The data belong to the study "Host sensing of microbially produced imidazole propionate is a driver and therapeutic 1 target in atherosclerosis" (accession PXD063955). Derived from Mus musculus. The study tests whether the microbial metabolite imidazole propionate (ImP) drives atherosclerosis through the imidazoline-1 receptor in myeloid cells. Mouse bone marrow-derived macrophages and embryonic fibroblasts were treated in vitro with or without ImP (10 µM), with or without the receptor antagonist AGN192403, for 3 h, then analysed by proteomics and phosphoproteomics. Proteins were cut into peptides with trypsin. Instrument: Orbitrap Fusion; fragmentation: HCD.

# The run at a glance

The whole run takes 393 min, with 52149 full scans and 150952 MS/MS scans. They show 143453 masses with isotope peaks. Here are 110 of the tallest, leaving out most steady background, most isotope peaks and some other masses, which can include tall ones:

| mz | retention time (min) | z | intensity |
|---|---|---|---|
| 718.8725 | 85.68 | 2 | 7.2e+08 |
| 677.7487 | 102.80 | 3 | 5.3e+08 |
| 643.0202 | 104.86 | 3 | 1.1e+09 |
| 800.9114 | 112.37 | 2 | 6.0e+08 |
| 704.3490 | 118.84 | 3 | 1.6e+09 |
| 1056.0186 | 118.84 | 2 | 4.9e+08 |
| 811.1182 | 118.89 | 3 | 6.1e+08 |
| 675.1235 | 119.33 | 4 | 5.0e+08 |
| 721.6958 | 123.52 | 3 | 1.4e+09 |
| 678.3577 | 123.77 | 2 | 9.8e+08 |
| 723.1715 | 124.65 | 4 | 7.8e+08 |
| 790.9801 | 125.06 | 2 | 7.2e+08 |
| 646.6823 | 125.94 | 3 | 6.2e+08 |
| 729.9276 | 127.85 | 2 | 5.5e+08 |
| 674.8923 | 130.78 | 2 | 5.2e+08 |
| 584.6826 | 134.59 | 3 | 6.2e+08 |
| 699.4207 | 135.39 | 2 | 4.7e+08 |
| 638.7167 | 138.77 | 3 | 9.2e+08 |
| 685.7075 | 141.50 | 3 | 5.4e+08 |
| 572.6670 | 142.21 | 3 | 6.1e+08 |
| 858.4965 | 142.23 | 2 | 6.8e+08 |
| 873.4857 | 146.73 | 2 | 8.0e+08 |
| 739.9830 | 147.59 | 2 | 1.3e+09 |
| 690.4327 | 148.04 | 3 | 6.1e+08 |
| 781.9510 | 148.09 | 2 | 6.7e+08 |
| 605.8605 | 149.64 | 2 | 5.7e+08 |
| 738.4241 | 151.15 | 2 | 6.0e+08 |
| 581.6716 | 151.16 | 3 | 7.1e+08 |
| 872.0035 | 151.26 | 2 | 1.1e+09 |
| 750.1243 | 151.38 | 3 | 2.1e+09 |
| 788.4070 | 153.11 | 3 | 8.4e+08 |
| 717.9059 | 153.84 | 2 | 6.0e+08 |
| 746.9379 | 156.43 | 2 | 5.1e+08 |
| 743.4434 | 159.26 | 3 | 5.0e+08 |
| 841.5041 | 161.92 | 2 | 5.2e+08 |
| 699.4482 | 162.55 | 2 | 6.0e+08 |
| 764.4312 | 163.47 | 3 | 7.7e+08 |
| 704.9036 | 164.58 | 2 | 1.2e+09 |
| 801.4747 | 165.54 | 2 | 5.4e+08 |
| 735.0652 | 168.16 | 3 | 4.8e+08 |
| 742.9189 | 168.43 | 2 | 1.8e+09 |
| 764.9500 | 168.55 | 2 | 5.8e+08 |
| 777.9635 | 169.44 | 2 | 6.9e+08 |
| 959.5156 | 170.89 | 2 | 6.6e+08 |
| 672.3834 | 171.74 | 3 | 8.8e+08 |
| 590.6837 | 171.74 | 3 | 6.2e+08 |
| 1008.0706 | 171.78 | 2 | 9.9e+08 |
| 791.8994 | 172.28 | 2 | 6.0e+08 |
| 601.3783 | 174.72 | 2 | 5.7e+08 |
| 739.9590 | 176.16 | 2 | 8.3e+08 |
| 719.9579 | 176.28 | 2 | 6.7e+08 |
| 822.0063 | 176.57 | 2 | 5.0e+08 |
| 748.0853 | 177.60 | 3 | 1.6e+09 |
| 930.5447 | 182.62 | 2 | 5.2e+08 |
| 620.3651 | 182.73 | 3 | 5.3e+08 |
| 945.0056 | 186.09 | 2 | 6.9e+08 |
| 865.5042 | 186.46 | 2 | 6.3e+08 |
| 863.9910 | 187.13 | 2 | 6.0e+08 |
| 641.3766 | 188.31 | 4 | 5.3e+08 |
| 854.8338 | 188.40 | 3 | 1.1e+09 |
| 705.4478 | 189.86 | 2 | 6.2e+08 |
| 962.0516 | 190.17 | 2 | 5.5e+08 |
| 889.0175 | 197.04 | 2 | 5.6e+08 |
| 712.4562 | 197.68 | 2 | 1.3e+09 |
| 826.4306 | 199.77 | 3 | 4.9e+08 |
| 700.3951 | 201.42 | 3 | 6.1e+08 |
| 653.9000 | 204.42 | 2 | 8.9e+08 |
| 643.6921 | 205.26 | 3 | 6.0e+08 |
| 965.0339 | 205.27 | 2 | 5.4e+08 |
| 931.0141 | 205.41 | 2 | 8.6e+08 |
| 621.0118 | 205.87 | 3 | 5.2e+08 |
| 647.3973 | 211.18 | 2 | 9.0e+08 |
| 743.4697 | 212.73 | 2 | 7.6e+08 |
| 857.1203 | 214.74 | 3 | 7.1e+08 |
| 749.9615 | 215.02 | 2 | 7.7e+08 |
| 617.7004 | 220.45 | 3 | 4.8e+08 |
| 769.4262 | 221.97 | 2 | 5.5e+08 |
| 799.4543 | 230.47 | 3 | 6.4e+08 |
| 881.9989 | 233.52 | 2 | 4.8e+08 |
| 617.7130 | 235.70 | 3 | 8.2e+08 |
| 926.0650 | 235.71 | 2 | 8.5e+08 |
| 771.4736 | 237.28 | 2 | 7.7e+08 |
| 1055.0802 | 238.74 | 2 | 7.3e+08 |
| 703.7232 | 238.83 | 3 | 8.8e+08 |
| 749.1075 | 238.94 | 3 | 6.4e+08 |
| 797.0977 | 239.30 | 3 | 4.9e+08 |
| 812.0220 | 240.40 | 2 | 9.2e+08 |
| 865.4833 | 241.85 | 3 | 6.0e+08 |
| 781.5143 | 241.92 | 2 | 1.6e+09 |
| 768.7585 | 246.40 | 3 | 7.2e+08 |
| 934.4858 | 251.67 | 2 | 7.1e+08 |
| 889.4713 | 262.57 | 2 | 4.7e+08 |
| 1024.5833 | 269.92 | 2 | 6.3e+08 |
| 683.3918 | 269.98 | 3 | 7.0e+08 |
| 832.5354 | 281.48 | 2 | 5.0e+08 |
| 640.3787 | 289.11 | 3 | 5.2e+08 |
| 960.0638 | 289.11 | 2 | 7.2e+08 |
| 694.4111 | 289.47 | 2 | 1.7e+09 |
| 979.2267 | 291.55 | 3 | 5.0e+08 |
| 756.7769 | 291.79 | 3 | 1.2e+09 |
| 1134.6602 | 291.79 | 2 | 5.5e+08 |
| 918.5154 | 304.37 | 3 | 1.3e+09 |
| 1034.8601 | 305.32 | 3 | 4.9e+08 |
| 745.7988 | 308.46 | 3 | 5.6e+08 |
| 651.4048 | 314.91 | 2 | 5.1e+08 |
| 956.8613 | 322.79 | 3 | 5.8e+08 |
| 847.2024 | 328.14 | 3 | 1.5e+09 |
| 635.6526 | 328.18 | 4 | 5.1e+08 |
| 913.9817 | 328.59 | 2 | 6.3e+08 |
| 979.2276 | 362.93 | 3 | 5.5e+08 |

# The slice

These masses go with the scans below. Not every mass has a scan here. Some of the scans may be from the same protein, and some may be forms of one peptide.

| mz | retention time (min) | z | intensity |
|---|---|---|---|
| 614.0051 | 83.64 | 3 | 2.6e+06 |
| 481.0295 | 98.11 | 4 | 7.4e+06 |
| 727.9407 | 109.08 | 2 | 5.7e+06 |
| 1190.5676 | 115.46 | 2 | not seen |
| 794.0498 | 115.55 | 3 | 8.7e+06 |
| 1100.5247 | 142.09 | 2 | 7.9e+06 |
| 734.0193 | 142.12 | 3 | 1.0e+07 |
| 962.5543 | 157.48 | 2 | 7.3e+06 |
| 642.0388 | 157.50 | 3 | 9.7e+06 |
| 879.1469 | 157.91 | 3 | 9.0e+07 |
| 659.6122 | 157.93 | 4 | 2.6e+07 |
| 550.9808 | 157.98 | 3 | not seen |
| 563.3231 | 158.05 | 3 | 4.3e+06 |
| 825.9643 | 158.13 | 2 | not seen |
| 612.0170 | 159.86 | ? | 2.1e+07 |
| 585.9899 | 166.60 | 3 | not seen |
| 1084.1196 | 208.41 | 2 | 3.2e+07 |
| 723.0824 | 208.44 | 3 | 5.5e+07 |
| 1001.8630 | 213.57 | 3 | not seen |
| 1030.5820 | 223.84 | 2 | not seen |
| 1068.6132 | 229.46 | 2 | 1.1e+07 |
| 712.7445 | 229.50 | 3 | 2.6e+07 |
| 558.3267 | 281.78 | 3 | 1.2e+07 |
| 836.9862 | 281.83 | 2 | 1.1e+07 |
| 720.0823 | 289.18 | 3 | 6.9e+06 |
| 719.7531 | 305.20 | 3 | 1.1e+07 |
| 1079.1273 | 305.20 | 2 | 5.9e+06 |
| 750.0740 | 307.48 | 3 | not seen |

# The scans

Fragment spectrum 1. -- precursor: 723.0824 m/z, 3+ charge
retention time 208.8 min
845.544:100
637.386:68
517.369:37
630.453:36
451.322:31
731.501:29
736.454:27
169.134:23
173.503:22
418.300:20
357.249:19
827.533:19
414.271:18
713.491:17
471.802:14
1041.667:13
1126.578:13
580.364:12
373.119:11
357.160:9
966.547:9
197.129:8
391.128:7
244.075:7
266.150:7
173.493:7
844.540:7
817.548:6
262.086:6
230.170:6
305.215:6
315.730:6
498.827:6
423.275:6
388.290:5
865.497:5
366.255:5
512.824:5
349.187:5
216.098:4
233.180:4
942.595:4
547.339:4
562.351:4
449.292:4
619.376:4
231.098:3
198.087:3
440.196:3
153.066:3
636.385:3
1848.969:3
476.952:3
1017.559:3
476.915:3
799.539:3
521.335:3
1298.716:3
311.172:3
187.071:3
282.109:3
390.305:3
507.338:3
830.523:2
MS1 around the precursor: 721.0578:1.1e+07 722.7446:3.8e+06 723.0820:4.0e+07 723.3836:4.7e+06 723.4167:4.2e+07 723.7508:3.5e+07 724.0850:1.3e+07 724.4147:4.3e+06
Peak assignments:
PV-CO internal	169.134
GE internal	187.071
PV internal	197.129
TN-H2O internal	198.087
TN internal	216.098
TE internal	231.098
C[Carbamidomethyl]T-H2O internal	244.075
C[Carbamidomethyl]T internal	262.086
cleaved tag	305.215
NPV internal	311.172
PVC[Carbamidomethyl] internal	357.160
C[Carbamidomethyl]TE-H2O internal	373.119
a1	390.305
C[Carbamidomethyl]TE internal	391.128
b1	418.300
y1	451.322
b2	517.369
y2-H2O	562.351
y2	580.364
y3-H2O	619.376
b3	630.453
y3	637.386
b4-H2O	713.491
b4	731.501
y4	736.454
a5	817.548
b5-H2O	827.533
b5	845.544
y5	865.497
b6	942.595
y6	966.547
b7	1041.667
y7	1126.578
Top candidate: [TMTpro]-IVLTNPVC[Carbamidomethyl]TEVGEK[TMTpro]
Conf.: 99%
Protein: Eukaryotic translation initiation factor 2 subunit 3, X-linked (Eif2s3x, Q9Z0N1) (or a close relative)

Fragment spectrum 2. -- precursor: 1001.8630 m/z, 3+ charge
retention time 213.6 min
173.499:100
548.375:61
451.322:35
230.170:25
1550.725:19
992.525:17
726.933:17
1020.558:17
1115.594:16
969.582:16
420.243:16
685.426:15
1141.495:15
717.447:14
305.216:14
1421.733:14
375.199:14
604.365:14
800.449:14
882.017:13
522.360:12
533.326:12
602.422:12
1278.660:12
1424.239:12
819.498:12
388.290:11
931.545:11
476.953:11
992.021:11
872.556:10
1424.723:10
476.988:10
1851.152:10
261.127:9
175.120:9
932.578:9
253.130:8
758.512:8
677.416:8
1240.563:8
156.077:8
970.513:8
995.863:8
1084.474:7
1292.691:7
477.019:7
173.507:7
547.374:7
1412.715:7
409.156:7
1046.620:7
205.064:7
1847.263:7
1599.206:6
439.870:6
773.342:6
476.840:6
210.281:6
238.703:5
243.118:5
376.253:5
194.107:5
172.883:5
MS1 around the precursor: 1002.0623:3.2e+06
Peak assignments:
y1	175.120
cleaved tag	305.216
y3	375.199
b1	420.243
b2	533.326
b3	604.365
b4	717.447
b8 2+	726.933
b12 2+	882.017
b13 2+	931.545
y17 2+	992.021
y17 2+ iso1	992.525
prec-NH3 3+	995.863
b7	1020.558
y10	1084.474
y11	1141.495
y12	1240.563
y16	1550.725
Top candidate: [TMTpro]-DIAITSDK[TMTpro]PAAAVGMAGSFTDAER as its M+1 isotope
Conf.: 90%
Protein: Kinesin-1 heavy chain (Kif5b, Q61768)

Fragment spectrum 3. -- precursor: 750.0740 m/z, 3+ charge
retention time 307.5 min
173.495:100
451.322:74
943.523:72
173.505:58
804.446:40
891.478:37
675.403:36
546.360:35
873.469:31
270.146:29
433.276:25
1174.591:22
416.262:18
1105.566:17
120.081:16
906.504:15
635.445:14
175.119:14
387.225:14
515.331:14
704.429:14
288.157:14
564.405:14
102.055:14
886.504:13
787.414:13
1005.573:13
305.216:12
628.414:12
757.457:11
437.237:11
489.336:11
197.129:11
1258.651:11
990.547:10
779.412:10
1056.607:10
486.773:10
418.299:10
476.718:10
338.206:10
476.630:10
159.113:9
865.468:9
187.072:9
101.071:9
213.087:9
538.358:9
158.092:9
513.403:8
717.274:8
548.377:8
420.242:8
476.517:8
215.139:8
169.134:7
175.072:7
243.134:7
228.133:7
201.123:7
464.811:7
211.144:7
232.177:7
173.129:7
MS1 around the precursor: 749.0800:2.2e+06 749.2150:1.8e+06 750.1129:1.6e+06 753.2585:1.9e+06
Peak assignments:
Imm-Q	101.071
Imm-E	102.055
y1-NH3	158.092
SL-CO internal	173.129
y1	175.119
GE internal	187.072
SL internal	201.123
LE-CO internal	215.139
VQ internal	228.133
LE internal	243.134
cleaved tag	305.216
y3	416.262
b1	433.276
y4	515.331
b2	546.360
y5	628.414
b3	675.403
y6	757.457
y14 2+	787.414
b4	804.446
b5-H2O	873.469
y7	886.504
b5	891.478
y8	943.523
b6	990.547
y9	1056.607
b7	1105.566
b8-H2O	1174.591
Top candidate: [TMTpro]-QLEESVDSLGEELVQLR
Conf.: 99%
Protein: Kinesin-1 heavy chain (Kif5b, Q61768)

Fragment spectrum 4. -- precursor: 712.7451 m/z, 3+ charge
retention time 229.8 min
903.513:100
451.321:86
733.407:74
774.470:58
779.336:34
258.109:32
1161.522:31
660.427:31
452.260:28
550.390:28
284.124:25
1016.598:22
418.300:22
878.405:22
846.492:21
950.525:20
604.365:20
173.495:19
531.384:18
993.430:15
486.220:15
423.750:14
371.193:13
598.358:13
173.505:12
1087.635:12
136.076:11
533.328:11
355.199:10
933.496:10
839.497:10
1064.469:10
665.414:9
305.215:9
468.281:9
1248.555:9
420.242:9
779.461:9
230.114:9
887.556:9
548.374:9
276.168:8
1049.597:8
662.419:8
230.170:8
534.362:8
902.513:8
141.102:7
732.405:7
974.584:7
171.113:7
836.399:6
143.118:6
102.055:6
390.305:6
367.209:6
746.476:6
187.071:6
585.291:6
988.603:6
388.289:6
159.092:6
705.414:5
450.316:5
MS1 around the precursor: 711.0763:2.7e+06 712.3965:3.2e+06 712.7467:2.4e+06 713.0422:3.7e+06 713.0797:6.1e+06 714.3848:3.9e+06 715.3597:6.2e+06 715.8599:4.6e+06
Peak assignments:
Imm-E	102.055
IG-CO internal	143.118
IG internal	171.113
cleaved tag	305.215
AEIG internal	371.193
b1	420.242
y1	451.321
b2	533.328
y2	550.390
b3	604.365
y3	665.414
a4	705.414
b4	733.407
y4	779.461
b5	846.492
b6	903.513
y6-NH3	933.496
y6	950.525
a7	988.603
b7	1016.598
y7	1049.597
b8	1087.635
Top candidate: [TMTpro]-DLAEIGIAVGNNDVK[TMTpro]
Conf.: 99%
Protein: Kinesin-1 heavy chain (Kif5b, Q61768)

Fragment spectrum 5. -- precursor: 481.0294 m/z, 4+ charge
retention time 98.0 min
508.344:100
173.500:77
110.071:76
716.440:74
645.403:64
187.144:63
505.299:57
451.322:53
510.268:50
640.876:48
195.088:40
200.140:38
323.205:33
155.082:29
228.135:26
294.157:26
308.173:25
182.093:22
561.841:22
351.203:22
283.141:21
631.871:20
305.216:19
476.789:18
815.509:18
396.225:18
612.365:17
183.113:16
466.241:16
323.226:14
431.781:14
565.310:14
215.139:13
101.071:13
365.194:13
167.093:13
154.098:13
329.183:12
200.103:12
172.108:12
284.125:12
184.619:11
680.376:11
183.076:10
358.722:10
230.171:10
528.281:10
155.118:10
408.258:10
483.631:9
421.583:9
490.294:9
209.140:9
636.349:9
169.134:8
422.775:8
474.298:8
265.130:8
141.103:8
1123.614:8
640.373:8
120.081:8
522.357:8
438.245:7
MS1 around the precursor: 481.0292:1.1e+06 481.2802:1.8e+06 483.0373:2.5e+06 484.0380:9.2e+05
Peak assignments:
a1	101.071
Imm-H	110.071
GH-CO internal	167.093
a2	172.108
b2-H2O	182.093
b2-NH3	183.076
TI-CO internal	187.144
GH internal	195.088
b2	200.103
IN-CO internal	200.140
TI internal	215.139
IN internal	228.135
b3-H2O	283.141
b3-NH3	284.125
GHV internal	294.157
cleaved tag	305.216
IGH internal	308.173
y3 2+	323.205
TIN internal	329.183
y4 2+	358.722
GHVA internal	365.194
b4-H2O	396.225
y5 2+	408.258
y1	451.322
y6 2+	476.789
y7 2+	505.299
y2	508.344
b5-H2O	510.268
b5	528.281
y8 2+	561.841
y9 2+	612.365
y10-H2O 2+	631.871
y10 2+	640.876
y3	645.403
b7-H2O	680.376
y4	716.440
y5	815.509
Top candidate: QATINIGTIGHVAHGK[TMTpro]
Conf.: 99%
Protein: Eukaryotic translation initiation factor 2 subunit 3, X-linked (Eif2s3x, Q9Z0N1) (or a close relative)

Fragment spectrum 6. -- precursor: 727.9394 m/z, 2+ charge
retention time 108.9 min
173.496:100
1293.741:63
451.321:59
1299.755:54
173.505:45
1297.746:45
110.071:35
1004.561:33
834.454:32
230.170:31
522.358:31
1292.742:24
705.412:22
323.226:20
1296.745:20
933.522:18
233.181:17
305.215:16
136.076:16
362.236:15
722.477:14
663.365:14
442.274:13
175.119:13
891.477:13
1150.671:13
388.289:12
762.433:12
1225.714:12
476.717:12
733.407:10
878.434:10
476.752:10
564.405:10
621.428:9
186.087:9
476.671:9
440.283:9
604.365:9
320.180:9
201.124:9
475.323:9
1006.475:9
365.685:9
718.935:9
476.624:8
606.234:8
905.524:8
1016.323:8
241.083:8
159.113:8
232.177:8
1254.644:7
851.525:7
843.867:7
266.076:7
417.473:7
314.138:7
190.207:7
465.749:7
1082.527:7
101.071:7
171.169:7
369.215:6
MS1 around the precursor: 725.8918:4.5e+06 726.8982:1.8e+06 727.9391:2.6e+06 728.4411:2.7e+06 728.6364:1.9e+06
Peak assignments:
cleaved tag	305.215
b1	362.236
y1	451.321
b2	475.323
y2	522.358
b3	604.365
y3	621.428
a4	705.412
prec-H2O 2+	718.935
y4	722.477
b4	733.407
b5	834.454
y5	851.525
a6	905.524
b6	933.522
b7	1004.561
Top candidate: [TMTpro]-GLEETVAK[TMTpro]
Conf.: 99%
Protein: Kinesin-1 heavy chain (Kif5b, Q61768)

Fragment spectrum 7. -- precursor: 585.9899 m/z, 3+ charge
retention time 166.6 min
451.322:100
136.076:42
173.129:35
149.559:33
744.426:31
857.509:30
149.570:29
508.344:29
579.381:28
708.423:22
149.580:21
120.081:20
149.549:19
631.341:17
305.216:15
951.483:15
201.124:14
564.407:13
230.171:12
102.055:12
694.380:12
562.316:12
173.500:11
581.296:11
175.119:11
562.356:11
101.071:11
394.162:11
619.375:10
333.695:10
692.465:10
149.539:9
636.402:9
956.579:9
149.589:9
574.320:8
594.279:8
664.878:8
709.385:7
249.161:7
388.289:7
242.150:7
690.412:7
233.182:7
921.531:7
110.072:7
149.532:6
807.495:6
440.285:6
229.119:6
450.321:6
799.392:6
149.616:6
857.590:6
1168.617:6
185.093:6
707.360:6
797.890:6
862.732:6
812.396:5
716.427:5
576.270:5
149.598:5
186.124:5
Peak assignments:
Imm-Q	101.071
Imm-E	102.055
Imm-Y	136.076
a2	173.129
b2	201.124
cleaved tag	305.216
TEY internal	394.162
y1	451.322
y2-NH3	562.356
b5-H2O	576.270
y2	579.381
b5	594.279
y3-H2O	690.412
b6	707.360
y3	708.423
y4	807.495
y5	921.531
Top candidate: SLTEYLQNVEQK[TMTpro]
Conf.: 99%
Protein: Kinesin-1 heavy chain (Kif5b, Q61768)

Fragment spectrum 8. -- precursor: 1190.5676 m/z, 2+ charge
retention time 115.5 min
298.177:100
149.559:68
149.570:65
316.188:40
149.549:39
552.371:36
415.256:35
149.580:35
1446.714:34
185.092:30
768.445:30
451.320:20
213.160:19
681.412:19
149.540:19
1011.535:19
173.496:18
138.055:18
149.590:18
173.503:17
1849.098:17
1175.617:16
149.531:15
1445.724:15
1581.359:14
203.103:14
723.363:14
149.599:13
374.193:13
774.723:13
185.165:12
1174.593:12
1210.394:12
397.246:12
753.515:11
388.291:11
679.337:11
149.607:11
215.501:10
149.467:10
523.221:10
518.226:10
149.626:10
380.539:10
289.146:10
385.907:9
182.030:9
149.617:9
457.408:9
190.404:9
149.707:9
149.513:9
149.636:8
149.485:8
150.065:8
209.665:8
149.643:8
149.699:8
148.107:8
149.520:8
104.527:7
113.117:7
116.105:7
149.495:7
Peak assignments:
b2-H2O	185.092
b2	203.103
b3-H2O	298.177
b3	316.188
b4-H2O	397.246
b4	415.256
y1	451.320
y2	552.371
y3	681.412
y10 2+	723.363
y4	768.445
y6	1011.535
y7	1174.593
y10	1445.724
Top candidate: TTIVIC[Carbamidomethyl]C[Carbamidomethyl]SPSSYNESETK[TMTpro]
Conf.: 99%
Protein: Kinesin-1 heavy chain (Kif5b, Q61768)

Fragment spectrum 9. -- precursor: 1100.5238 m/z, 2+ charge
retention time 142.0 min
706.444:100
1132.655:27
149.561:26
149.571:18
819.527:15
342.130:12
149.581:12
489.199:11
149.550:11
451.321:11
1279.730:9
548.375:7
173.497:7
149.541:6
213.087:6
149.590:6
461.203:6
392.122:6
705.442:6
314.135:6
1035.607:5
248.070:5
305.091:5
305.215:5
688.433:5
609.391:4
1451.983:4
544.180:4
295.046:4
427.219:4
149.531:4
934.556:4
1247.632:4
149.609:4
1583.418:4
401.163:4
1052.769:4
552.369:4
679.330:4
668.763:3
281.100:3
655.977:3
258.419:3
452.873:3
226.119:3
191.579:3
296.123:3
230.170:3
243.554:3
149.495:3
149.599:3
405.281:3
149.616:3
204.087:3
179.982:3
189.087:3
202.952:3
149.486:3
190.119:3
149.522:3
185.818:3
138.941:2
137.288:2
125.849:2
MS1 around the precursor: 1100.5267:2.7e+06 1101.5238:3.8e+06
Peak assignments:
ST internal	189.087
PD internal	213.087
b2	248.070
TPD-H2O internal	296.123
b3	305.091
cleaved tag	305.215
TPD internal	314.135
PDE internal	342.130
b4	392.122
PTDI internal	427.219
y1	451.321
FPTD internal	461.203
PDEF internal	489.199
y2	552.369
y3	609.391
y4-H2O	688.433
y4	706.444
y5	819.527
y6	934.556
y7	1035.607
y8	1132.655
y9	1279.730
Top candidate: SC[Carbamidomethyl]GSSTPDEFPTDIPGTK[TMTpro]
Conf.: 99%
Protein: Eukaryotic translation initiation factor 2 subunit 3, X-linked (Eif2s3x, Q9Z0N1)

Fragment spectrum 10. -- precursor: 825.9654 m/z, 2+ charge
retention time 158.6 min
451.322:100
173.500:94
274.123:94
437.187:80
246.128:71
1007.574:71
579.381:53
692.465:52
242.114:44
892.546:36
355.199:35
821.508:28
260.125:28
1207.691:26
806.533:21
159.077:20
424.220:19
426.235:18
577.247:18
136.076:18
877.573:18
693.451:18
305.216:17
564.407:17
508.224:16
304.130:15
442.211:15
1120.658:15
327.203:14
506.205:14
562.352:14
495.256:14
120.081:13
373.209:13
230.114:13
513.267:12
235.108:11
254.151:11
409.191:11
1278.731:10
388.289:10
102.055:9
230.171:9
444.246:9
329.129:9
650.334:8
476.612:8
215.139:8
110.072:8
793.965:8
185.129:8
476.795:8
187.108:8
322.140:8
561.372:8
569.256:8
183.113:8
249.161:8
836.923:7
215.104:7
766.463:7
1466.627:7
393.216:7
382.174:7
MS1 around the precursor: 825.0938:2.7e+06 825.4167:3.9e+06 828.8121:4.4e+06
Peak assignments:
Imm-E	102.055
b2	159.077
LA internal	185.129
TL internal	215.139
b3-H2O	242.114
b3	260.125
cleaved tag	305.216
b4-H2O	355.199
b4	373.209
b5-H2O	426.235
b5	444.246
y1	451.322
b6-H2O	513.267
y2-H2O	561.372
y2-NH3	562.352
y2	579.381
y3	692.465
y4	821.508
y5	892.546
y6	1007.574
y7	1120.658
y8	1207.691
y9	1278.731
Top candidate: SATLASIDAELQK[TMTpro]
Conf.: 99%
Protein: Kinesin-1 heavy chain (Kif5b, Q61768)

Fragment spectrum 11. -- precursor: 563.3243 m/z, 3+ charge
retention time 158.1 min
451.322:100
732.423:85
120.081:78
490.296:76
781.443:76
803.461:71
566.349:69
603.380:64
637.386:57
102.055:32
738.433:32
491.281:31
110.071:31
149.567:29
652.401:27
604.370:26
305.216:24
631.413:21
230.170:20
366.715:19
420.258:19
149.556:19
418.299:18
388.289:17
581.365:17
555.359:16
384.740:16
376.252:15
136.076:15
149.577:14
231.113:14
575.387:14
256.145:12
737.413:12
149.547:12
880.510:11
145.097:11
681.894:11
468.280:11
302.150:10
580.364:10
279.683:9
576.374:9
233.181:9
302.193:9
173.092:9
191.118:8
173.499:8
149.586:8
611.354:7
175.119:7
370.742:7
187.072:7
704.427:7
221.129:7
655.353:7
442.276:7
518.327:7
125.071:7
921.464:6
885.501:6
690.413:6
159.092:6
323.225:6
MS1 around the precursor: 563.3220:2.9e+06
Peak assignments:
Imm-E	102.055
Imm-F	120.081
TA-CO internal	145.097
TA internal	173.092
AD internal	187.072
cleaved tag	305.216
b1	376.252
y1	451.322
b2	490.296
y2	566.349
a3	575.387
b3	603.380
y3	637.386
a4	704.427
b4	732.423
y4	738.433
b5	803.461
y5	885.501
Top candidate: [TMTpro]-ANLEAFTADK[TMTpro]
Conf.: 99%
Protein: Kinesin-1 heavy chain (Kif5b, Q61768)

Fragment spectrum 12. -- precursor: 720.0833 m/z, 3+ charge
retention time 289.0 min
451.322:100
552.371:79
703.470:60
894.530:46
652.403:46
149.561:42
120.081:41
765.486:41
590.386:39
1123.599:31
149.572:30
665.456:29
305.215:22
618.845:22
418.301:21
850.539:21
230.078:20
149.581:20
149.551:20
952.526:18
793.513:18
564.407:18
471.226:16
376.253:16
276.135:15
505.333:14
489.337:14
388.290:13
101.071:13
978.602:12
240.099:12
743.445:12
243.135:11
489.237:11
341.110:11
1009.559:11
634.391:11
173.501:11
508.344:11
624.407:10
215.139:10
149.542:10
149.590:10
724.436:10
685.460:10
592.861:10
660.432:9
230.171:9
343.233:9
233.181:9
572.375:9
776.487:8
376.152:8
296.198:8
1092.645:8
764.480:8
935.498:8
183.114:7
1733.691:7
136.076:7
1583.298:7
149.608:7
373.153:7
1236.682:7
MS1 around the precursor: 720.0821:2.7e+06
Peak assignments:
Imm-Q	101.071
Imm-F	120.081
LT internal	215.139
N[Deamidated]N internal	230.078
LE internal	243.135
cleaved tag	305.215
b1	418.301
y1	451.322
b2	505.333
y2	552.371
a3	624.407
b3-H2O	634.391
b3	652.403
y3	665.456
b4	765.486
y4-NH3	776.487
y4	793.513
b5	894.530
b6	1009.559
b7	1123.599
b8	1236.682
Top candidate: [TMTpro]-ISFLEN[Deamidated]NLEQLTK[TMTpro]
Conf.: 90%
Runners-up: [TMTpro]-ISFLENN[Deamidated]LEQLTK[TMTpro], probability 5%
Protein: Kinesin-1 heavy chain (Kif5b, Q61768) (or a close relative)

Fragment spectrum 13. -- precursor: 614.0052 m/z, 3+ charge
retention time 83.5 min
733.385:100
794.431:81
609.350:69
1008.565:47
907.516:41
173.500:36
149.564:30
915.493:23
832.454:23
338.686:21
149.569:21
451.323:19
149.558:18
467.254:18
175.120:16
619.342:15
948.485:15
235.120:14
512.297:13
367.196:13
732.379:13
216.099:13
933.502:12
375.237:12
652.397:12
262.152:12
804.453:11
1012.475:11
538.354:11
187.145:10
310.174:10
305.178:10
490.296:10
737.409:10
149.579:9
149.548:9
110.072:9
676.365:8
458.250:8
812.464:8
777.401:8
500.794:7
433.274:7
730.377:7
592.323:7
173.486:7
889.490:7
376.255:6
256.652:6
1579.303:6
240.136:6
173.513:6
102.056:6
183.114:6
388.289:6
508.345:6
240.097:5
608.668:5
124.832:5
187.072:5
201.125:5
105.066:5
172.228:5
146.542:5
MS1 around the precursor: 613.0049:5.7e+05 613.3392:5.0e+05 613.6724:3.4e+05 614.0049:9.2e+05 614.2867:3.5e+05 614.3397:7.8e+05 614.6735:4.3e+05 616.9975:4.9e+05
Peak assignments:
Imm-E	102.056
Imm-H	110.072
y1	175.120
VT-H2O internal	183.114
GE internal	187.072
VT internal	201.125
PH internal	235.120
y4 2+	256.652
y2	262.152
y5 2+	305.178
y3	375.237
b1	376.255
b2	433.274
b3	490.296
y4	512.297
y5-NH3	592.323
y5	609.350
b4	619.342
b5	676.365
b6	733.385
y6	737.409
y7-NH3	777.401
y7	794.431
a7	804.453
b7	832.454
y8	907.516
b8-H2O	915.493
b8	933.502
y9	1008.565
Top candidate: [TMTpro]-AGGEGGVTLGQPHLSR
Conf.: 99%
Protein: Eukaryotic translation initiation factor 2 subunit 3, X-linked (Eif2s3x, Q9Z0N1)

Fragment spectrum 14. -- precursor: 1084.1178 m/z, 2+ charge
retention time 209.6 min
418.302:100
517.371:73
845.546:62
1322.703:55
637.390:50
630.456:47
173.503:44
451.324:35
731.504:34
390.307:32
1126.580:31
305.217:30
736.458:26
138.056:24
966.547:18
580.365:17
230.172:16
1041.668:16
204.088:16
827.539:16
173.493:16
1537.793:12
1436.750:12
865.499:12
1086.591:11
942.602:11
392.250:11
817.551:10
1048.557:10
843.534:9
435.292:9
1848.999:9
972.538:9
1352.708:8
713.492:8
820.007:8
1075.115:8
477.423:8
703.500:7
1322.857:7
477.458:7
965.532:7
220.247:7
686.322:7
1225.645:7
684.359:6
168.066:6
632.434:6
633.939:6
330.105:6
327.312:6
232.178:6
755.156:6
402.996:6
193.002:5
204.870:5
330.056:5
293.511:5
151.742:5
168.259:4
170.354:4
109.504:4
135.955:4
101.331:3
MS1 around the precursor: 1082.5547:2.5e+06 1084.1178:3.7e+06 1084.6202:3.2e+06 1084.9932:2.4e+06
The same neutral mass as scan 1, in a different charge state. The peaks in common include that scan's b7, y1, y2, y3, y4, y5, y6 and y7.
Peak assignments:
cleaved tag	305.217
a1	390.307
b1	418.302
y1	451.324
b2	517.371
y2	580.365
b3	630.456
y3	637.390
PVC[Carbamidomethyl]TEV internal	686.322
b4-H2O	713.492
b4	731.504
y4	736.458
a5	817.551
b5-H2O	827.539
b5	845.546
y5	865.499
b6	942.602
y6	966.547
b7	1041.668
prec-H2O 2+	1075.115
y7	1126.580
y8	1225.645
y9	1322.703
y10	1436.750
y11	1537.793
Top candidate: [TMTpro]-IVLTNPVC[Carbamidomethyl]TEVGEK[TMTpro]
Conf.: 99%
Protein: Eukaryotic translation initiation factor 2 subunit 3, X-linked (Eif2s3x, Q9Z0N1) (or a close relative)

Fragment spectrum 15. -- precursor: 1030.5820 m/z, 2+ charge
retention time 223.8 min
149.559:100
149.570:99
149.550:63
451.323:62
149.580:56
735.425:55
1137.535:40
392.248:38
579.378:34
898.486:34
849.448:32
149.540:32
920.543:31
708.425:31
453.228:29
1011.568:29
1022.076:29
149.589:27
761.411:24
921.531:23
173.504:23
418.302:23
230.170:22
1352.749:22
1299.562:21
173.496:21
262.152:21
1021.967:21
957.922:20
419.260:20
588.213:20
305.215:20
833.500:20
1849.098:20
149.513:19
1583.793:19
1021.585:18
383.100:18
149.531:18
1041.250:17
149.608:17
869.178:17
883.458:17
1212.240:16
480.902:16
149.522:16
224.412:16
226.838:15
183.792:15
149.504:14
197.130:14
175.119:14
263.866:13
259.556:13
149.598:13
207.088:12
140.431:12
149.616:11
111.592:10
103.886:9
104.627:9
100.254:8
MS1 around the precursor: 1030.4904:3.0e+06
Against scan 7, this peptide measures about 304.20 Da heavier. Shared peaks include that scan's y1, y2, y3 and y5. Moved by the same mass: that scan's b5 to 898.486, b6 to 1011.568.
Peak assignments:
cleaved tag	305.215
b1	392.248
y1	451.323
y2	579.378
y3	708.425
b4	735.425
b5	898.486
y5	921.531
b6	1011.568
prec-H2O 2+	1021.585
prec-NH3 2+	1022.076
b9	1352.749
Top candidate: [TMTpro]-SLTEYLQNVEQK[TMTpro]
Conf.: 99%
Protein: Kinesin-1 heavy chain (Kif5b, Q61768)

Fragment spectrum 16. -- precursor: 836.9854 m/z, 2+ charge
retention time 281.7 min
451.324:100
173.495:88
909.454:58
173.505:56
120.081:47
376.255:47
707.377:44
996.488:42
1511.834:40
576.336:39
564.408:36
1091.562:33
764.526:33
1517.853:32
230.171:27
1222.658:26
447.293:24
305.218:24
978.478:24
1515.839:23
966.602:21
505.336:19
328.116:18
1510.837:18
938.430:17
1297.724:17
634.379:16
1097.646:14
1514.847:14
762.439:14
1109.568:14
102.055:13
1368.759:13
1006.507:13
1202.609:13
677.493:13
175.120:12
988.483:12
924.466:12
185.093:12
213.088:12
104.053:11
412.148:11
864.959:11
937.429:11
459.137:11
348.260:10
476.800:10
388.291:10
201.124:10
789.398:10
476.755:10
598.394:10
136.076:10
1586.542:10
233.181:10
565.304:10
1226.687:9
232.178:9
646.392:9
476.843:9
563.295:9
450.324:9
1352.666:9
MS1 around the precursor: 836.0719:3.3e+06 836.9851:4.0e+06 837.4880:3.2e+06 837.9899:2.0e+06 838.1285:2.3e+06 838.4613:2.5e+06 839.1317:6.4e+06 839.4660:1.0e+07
Peak assignments:
Imm-E	102.055
Imm-M	104.053
SL internal	201.124
cleaved tag	305.218
a1	348.260
b1	376.255
b2	447.293
y1	451.324
y2	564.408
b3	576.336
y3	677.493
b4	707.377
y4	764.526
b6	909.454
y6	966.602
b7-H2O	978.478
b7	996.488
b8-H2O	1091.562
y7	1097.646
b8	1109.568
b9	1222.658
y8	1226.687
y9	1297.724
Top candidate: [TMTpro]-AAEMMASLLK[TMTpro]
Conf.: 99%
Protein: Kinesin-1 heavy chain (Kif5b, Q61768)

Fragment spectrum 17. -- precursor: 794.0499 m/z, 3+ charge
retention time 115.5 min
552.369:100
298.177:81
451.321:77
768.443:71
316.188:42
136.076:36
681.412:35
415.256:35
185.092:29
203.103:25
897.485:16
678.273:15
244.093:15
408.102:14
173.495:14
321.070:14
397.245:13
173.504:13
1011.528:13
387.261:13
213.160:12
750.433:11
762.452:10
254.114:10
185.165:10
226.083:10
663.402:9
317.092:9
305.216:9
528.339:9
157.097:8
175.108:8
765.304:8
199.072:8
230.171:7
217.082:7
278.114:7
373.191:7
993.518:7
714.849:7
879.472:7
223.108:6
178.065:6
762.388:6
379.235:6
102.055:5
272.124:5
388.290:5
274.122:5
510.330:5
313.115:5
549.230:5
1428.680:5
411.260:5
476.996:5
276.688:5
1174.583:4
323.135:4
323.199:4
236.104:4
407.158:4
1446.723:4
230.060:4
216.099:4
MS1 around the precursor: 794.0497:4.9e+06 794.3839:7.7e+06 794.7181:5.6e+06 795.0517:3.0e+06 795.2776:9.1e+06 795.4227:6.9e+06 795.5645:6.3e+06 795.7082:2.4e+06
Same neutral mass as scan 8, at another charge and at about the same time. The peaks in common include that scan's b3, b4, y1, y2, y3, y4, y6 and y7.
Peak assignments:
Imm-E	102.055
Imm-Y	136.076
a2	175.108
b2-H2O	185.092
IV-CO internal	185.165
ES-H2O internal	199.072
b2	203.103
IV internal	213.160
NE-CO internal	216.099
ES internal	217.082
NE-H2O internal	226.083
NE internal	244.093
SPS-H2O internal	254.114
SPS internal	272.124
IC[Carbamidomethyl] internal	274.122
y2 2+	276.688
YN internal	278.114
b3-H2O	298.177
cleaved tag	305.216
b3	316.188
C[Carbamidomethyl]C[Carbamidomethyl] internal	321.070
VIC[Carbamidomethyl] internal	373.191
a4	387.261
b4-H2O	397.245
YNE internal	407.158
C[Carbamidomethyl]C[Carbamidomethyl]S internal	408.102
b4	415.256
y1	451.321
b5-H2O	510.330
b5	528.339
PSSYN internal	549.230
y2	552.369
y3-H2O	663.402
PSSYNE internal	678.273
y3	681.412
y10-NH3 2+	714.849
y4-H2O	750.433
y4	768.443
y5-H2O	879.472
y5	897.485
y6-H2O	993.518
y6	1011.528
y7	1174.583
y10-NH3	1428.680
Top candidate: TTIVIC[Carbamidomethyl]C[Carbamidomethyl]SPSSYNESETK[TMTpro]
Conf.: 99%
Protein: Kinesin-1 heavy chain (Kif5b, Q61768)

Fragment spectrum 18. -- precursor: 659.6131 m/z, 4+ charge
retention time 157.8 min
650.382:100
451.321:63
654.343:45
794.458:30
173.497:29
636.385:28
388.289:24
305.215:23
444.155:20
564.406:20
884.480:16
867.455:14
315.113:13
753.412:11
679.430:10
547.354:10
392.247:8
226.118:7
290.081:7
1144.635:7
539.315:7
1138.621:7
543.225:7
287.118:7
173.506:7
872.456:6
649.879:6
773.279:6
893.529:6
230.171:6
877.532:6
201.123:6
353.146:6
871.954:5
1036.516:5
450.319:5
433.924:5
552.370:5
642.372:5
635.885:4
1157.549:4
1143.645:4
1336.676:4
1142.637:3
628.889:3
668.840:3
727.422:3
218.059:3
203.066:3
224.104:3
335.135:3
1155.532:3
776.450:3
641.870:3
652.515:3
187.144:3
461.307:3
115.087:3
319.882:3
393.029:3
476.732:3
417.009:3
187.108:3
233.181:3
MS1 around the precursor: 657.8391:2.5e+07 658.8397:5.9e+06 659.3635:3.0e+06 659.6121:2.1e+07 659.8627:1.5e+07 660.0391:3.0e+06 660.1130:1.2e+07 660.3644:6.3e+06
Peak assignments:
GC[Carbamidomethyl] internal	218.059
C[Carbamidomethyl]E internal	290.081
cleaved tag	305.215
PGC[Carbamidomethyl] internal	315.113
b1	392.247
PGC[Carbamidomethyl]E internal	444.155
y1	451.321
b2	539.315
PGC[Carbamidomethyl]EV internal	543.225
NK[TMTpro] internal	547.354
y2	564.406
b6-NH3 2+	641.870
b6-NH3 2+ iso1	642.372
b6 2+	650.382
b3	654.343
y9 2+	668.840
y3	679.430
b8 2+	727.422
b4	753.412
y4-H2O	776.450
y4	794.458
b5	867.455
b10 2+	871.954
b10 2+ iso1	872.456
y5	893.529
b13 2+	1036.516
y9	1336.676
Top candidate: [TMTpro]-SFDVNK[TMTpro]PGC[Carbamidomethyl]EVDDLK[TMTpro]
Conf.: 99%
Protein: Eukaryotic translation initiation factor 2 subunit 3, X-linked (Eif2s3x, Q9Z0N1) (or a close relative)

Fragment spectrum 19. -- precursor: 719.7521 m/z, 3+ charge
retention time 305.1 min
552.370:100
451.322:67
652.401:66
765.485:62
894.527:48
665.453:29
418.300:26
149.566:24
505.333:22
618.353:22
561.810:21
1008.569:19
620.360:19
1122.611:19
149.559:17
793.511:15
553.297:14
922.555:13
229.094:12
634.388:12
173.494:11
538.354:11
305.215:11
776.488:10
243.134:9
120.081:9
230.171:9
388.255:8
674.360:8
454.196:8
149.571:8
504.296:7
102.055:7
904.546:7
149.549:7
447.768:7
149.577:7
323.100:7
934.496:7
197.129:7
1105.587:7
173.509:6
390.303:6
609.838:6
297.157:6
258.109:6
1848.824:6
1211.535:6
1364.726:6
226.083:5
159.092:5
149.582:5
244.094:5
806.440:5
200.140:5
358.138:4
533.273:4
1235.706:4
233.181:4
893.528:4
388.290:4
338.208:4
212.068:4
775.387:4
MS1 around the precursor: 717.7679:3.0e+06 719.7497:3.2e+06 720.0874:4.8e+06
Compared with scan 12, this peptide measures about 0.99 Da lighter. Shared peaks include that scan's b2, b3, b4, b5, y1, y2, y3 and y4. Shifted by that mass: scan 12's b6 to 1008.569, b7 to 1122.611, b8 to 1235.706.
Peak assignments:
Imm-E	102.055
Imm-F	120.081
EN-H2O internal	226.083
NN internal	229.094
LE internal	243.134
EN internal	244.094
EQ internal	258.109
cleaved tag	305.215
ENN internal	358.138
y4-H2O 2+	388.255
a1	390.303
b1	418.300
y1	451.322
b2	505.333
y2	552.370
b3-H2O	634.388
b3	652.401
y3	665.453
b4	765.485
y4-NH3	776.488
y4	793.511
b5	894.527
y5-H2O	904.546
y5	922.555
b6	1008.569
b7-NH3	1105.587
b7	1122.611
b8	1235.706
Top candidate: [TMTpro]-ISFLENNLEQLTK[TMTpro]
Conf.: 99%
Protein: Kinesin-1 heavy chain (Kif5b, Q61768) (or a close relative)

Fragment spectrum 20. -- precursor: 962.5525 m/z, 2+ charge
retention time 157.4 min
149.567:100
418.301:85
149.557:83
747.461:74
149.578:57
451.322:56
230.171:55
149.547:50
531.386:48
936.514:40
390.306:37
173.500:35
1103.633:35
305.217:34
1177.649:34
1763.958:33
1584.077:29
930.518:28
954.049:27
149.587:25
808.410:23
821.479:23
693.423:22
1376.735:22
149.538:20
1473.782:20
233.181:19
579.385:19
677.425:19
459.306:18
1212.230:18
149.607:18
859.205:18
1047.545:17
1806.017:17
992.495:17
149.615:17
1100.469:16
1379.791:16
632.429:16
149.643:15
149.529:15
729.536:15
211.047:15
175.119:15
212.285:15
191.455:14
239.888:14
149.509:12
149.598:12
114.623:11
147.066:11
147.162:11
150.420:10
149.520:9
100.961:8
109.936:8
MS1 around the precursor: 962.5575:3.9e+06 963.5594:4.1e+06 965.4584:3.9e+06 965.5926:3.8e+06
Peak assignments:
cleaved tag	305.217
a1	390.306
b1	418.301
y1	451.322
b2	531.386
y2	579.385
b3	632.429
y3	693.423
b4	747.461
y4	821.479
y5	936.514
prec-NH3 2+	954.049
y6-NH3	1047.545
b7	1103.633
y7	1177.649
b10	1473.782
Top candidate: [TMTpro]-LITDLQDQNQK[TMTpro]
Conf.: 99%
Protein: Kinesin-1 heavy chain (Kif5b, Q61768)

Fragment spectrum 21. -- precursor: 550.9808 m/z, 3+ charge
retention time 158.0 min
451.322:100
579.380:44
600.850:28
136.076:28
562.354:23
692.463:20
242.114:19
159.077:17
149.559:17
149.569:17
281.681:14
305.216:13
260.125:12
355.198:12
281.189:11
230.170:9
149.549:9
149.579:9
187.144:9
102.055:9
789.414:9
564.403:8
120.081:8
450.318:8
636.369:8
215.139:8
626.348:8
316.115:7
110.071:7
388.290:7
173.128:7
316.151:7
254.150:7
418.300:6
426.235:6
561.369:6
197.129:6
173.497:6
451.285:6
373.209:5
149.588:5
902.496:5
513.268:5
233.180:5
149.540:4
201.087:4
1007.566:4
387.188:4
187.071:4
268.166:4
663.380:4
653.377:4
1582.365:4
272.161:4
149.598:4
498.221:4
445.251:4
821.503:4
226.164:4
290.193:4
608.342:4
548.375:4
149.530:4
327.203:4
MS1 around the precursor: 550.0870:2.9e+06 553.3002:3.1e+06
The same neutral mass as scan 10, at another charge. Shared peaks include that scan's b2, b3, b4, y1, y2, y3, y4 and y6.
Peak assignments:
Imm-E	102.055
b2	159.077
DA internal	187.071
TL-CO internal	187.144
TL-H2O internal	197.129
AE internal	201.087
TL internal	215.139
y1 2+	226.164
b3-H2O	242.114
LAS-H2O internal	254.150
b3	260.125
LAS internal	272.161
y2-NH3 2+	281.681
y2 2+	290.193
cleaved tag	305.216
DAE internal	316.115
SID internal	316.151
b4-H2O	355.198
b4	373.209
ASID internal	387.188
b5-H2O	426.235
y1	451.322
b6-H2O	513.268
y2-H2O	561.369
y2-NH3	562.354
y2	579.380
b7-H2O	626.348
y3	692.463
y4	821.503
y6	1007.566
Top candidate: SATLASIDAELQK[TMTpro]
Conf.: 99%
Protein: Kinesin-1 heavy chain (Kif5b, Q61768)

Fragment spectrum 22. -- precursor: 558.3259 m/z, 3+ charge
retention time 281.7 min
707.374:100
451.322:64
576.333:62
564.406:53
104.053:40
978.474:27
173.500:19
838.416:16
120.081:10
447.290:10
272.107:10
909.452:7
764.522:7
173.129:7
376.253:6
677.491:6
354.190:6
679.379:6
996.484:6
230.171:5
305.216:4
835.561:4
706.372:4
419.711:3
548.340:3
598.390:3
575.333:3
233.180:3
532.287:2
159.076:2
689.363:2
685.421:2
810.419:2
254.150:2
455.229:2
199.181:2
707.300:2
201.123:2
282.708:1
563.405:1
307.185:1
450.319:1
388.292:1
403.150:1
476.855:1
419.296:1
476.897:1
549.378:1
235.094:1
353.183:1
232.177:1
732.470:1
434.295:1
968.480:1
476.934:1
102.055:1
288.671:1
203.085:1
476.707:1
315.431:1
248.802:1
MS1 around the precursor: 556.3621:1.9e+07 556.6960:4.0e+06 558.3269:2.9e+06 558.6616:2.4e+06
Same neutral mass as scan 16, at another charge and at about the same time. Recurring here: that scan's b3, b4, b6, b7, y1, y2, y3 and y4.
Peak assignments:
Imm-E	102.055
Imm-M	104.053
AS internal	159.076
SL-CO internal	173.129
SL internal	201.123
MA internal	203.085
y2 2+	282.708
cleaved tag	305.216
b1	376.253
a2	419.296
y1-NH3	434.295
b2	447.290
y1	451.322
a3	548.340
y2	564.406
b3	576.333
y3	677.491
a4	679.379
b4-H2O	689.363
b4	707.374
y4	764.522
a5	810.419
y5	835.561
b5	838.416
b6	909.452
b7-H2O	978.474
b7	996.484
Top candidate: [TMTpro]-AAEMMASLLK[TMTpro]
Conf.: 99%
Protein: Kinesin-1 heavy chain (Kif5b, Q61768)

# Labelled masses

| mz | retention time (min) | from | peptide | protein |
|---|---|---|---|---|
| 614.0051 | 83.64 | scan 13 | [TMTpro]-AGGEGGVTLGQPHLSR | Eif2s3x |
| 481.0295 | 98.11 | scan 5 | QATINIGTIGHVAHGK[TMTpro] | Eif2s3x (or a close relative) |
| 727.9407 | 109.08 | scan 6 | [TMTpro]-GLEETVAK[TMTpro] | Kif5b |
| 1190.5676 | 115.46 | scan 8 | TTIVIC[Carbamidomethyl]C[Carbamidomethyl]SPSSYNESETK[TMTpro] | Kif5b |
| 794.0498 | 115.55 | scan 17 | TTIVIC[Carbamidomethyl]C[Carbamidomethyl]SPSSYNESETK[TMTpro] | Kif5b |
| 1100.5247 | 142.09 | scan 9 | SC[Carbamidomethyl]GSSTPDEFPTDIPGTK[TMTpro] | Eif2s3x |
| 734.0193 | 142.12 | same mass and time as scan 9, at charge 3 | SC[Carbamidomethyl]GSSTPDEFPTDIPGTK[TMTpro] | Eif2s3x |
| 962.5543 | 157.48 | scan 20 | [TMTpro]-LITDLQDQNQK[TMTpro] | Kif5b |
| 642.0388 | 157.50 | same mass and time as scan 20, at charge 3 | [TMTpro]-LITDLQDQNQK[TMTpro] | Kif5b |
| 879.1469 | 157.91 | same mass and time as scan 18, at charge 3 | [TMTpro]-SFDVNK[TMTpro]PGC[Carbamidomethyl]EVDDLK[TMTpro] | Eif2s3x (or a close relative) |
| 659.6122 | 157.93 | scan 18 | [TMTpro]-SFDVNK[TMTpro]PGC[Carbamidomethyl]EVDDLK[TMTpro] | Eif2s3x (or a close relative) |
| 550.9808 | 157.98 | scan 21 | SATLASIDAELQK[TMTpro] | Kif5b |
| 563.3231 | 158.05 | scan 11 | [TMTpro]-ANLEAFTADK[TMTpro] | Kif5b |
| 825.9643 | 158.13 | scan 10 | SATLASIDAELQK[TMTpro] | Kif5b |
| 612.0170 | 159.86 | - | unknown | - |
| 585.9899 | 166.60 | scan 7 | SLTEYLQNVEQK[TMTpro] | Kif5b |
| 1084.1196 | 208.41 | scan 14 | [TMTpro]-IVLTNPVC[Carbamidomethyl]TEVGEK[TMTpro] | Eif2s3x (or a close relative) |
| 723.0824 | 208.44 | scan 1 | [TMTpro]-IVLTNPVC[Carbamidomethyl]TEVGEK[TMTpro] | Eif2s3x (or a close relative) |
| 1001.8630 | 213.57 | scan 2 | [TMTpro]-DIAITSDK[TMTpro]PAAAVGMAGSFTDAER as its M+1 isotope | Kif5b |
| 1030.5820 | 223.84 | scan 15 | [TMTpro]-SLTEYLQNVEQK[TMTpro] | Kif5b |
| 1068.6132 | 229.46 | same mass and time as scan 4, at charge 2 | [TMTpro]-DLAEIGIAVGNNDVK[TMTpro] | Kif5b |
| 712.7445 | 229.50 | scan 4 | [TMTpro]-DLAEIGIAVGNNDVK[TMTpro] | Kif5b |
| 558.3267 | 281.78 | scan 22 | [TMTpro]-AAEMMASLLK[TMTpro] | Kif5b |
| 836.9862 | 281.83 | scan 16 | [TMTpro]-AAEMMASLLK[TMTpro] | Kif5b |
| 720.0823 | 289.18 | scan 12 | [TMTpro]-ISFLEN[Deamidated]NLEQLTK[TMTpro] (site uncertain) | Kif5b (or a close relative) |
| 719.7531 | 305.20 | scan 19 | [TMTpro]-ISFLENNLEQLTK[TMTpro] | Kif5b (or a close relative) |
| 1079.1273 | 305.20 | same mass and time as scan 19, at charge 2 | [TMTpro]-ISFLENNLEQLTK[TMTpro] | Kif5b (or a close relative) |
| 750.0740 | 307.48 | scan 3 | [TMTpro]-QLEESVDSLGEELVQLR | Kif5b |

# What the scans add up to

- Scans 1, 5, 9, 13, 14 and 18: 5 peptides of Eukaryotic translation initiation factor 2 subunit 3, X-linked (Eif2s3x, Q9Z0N1). These scans cover residues 2-17, 39-54, 104-121, 261-275 and 427-440 of its 472 residues. 3 of the peptides could also come from a close relative.
- Scans 2, 3, 4, 6, 7, 8, 10, 11, 12, 15, 16, 17, 19, 20, 21 and 22: 11 peptides of Kinesin-1 heavy chain (Kif5b, Q61768). These scans cover residues 296-313, 385-418, 527-539, 551-575, 645-656, 659-675, 729-739, 784-791 and 832-844 of its 963 residues. 1 of the peptides could also come from a close relative.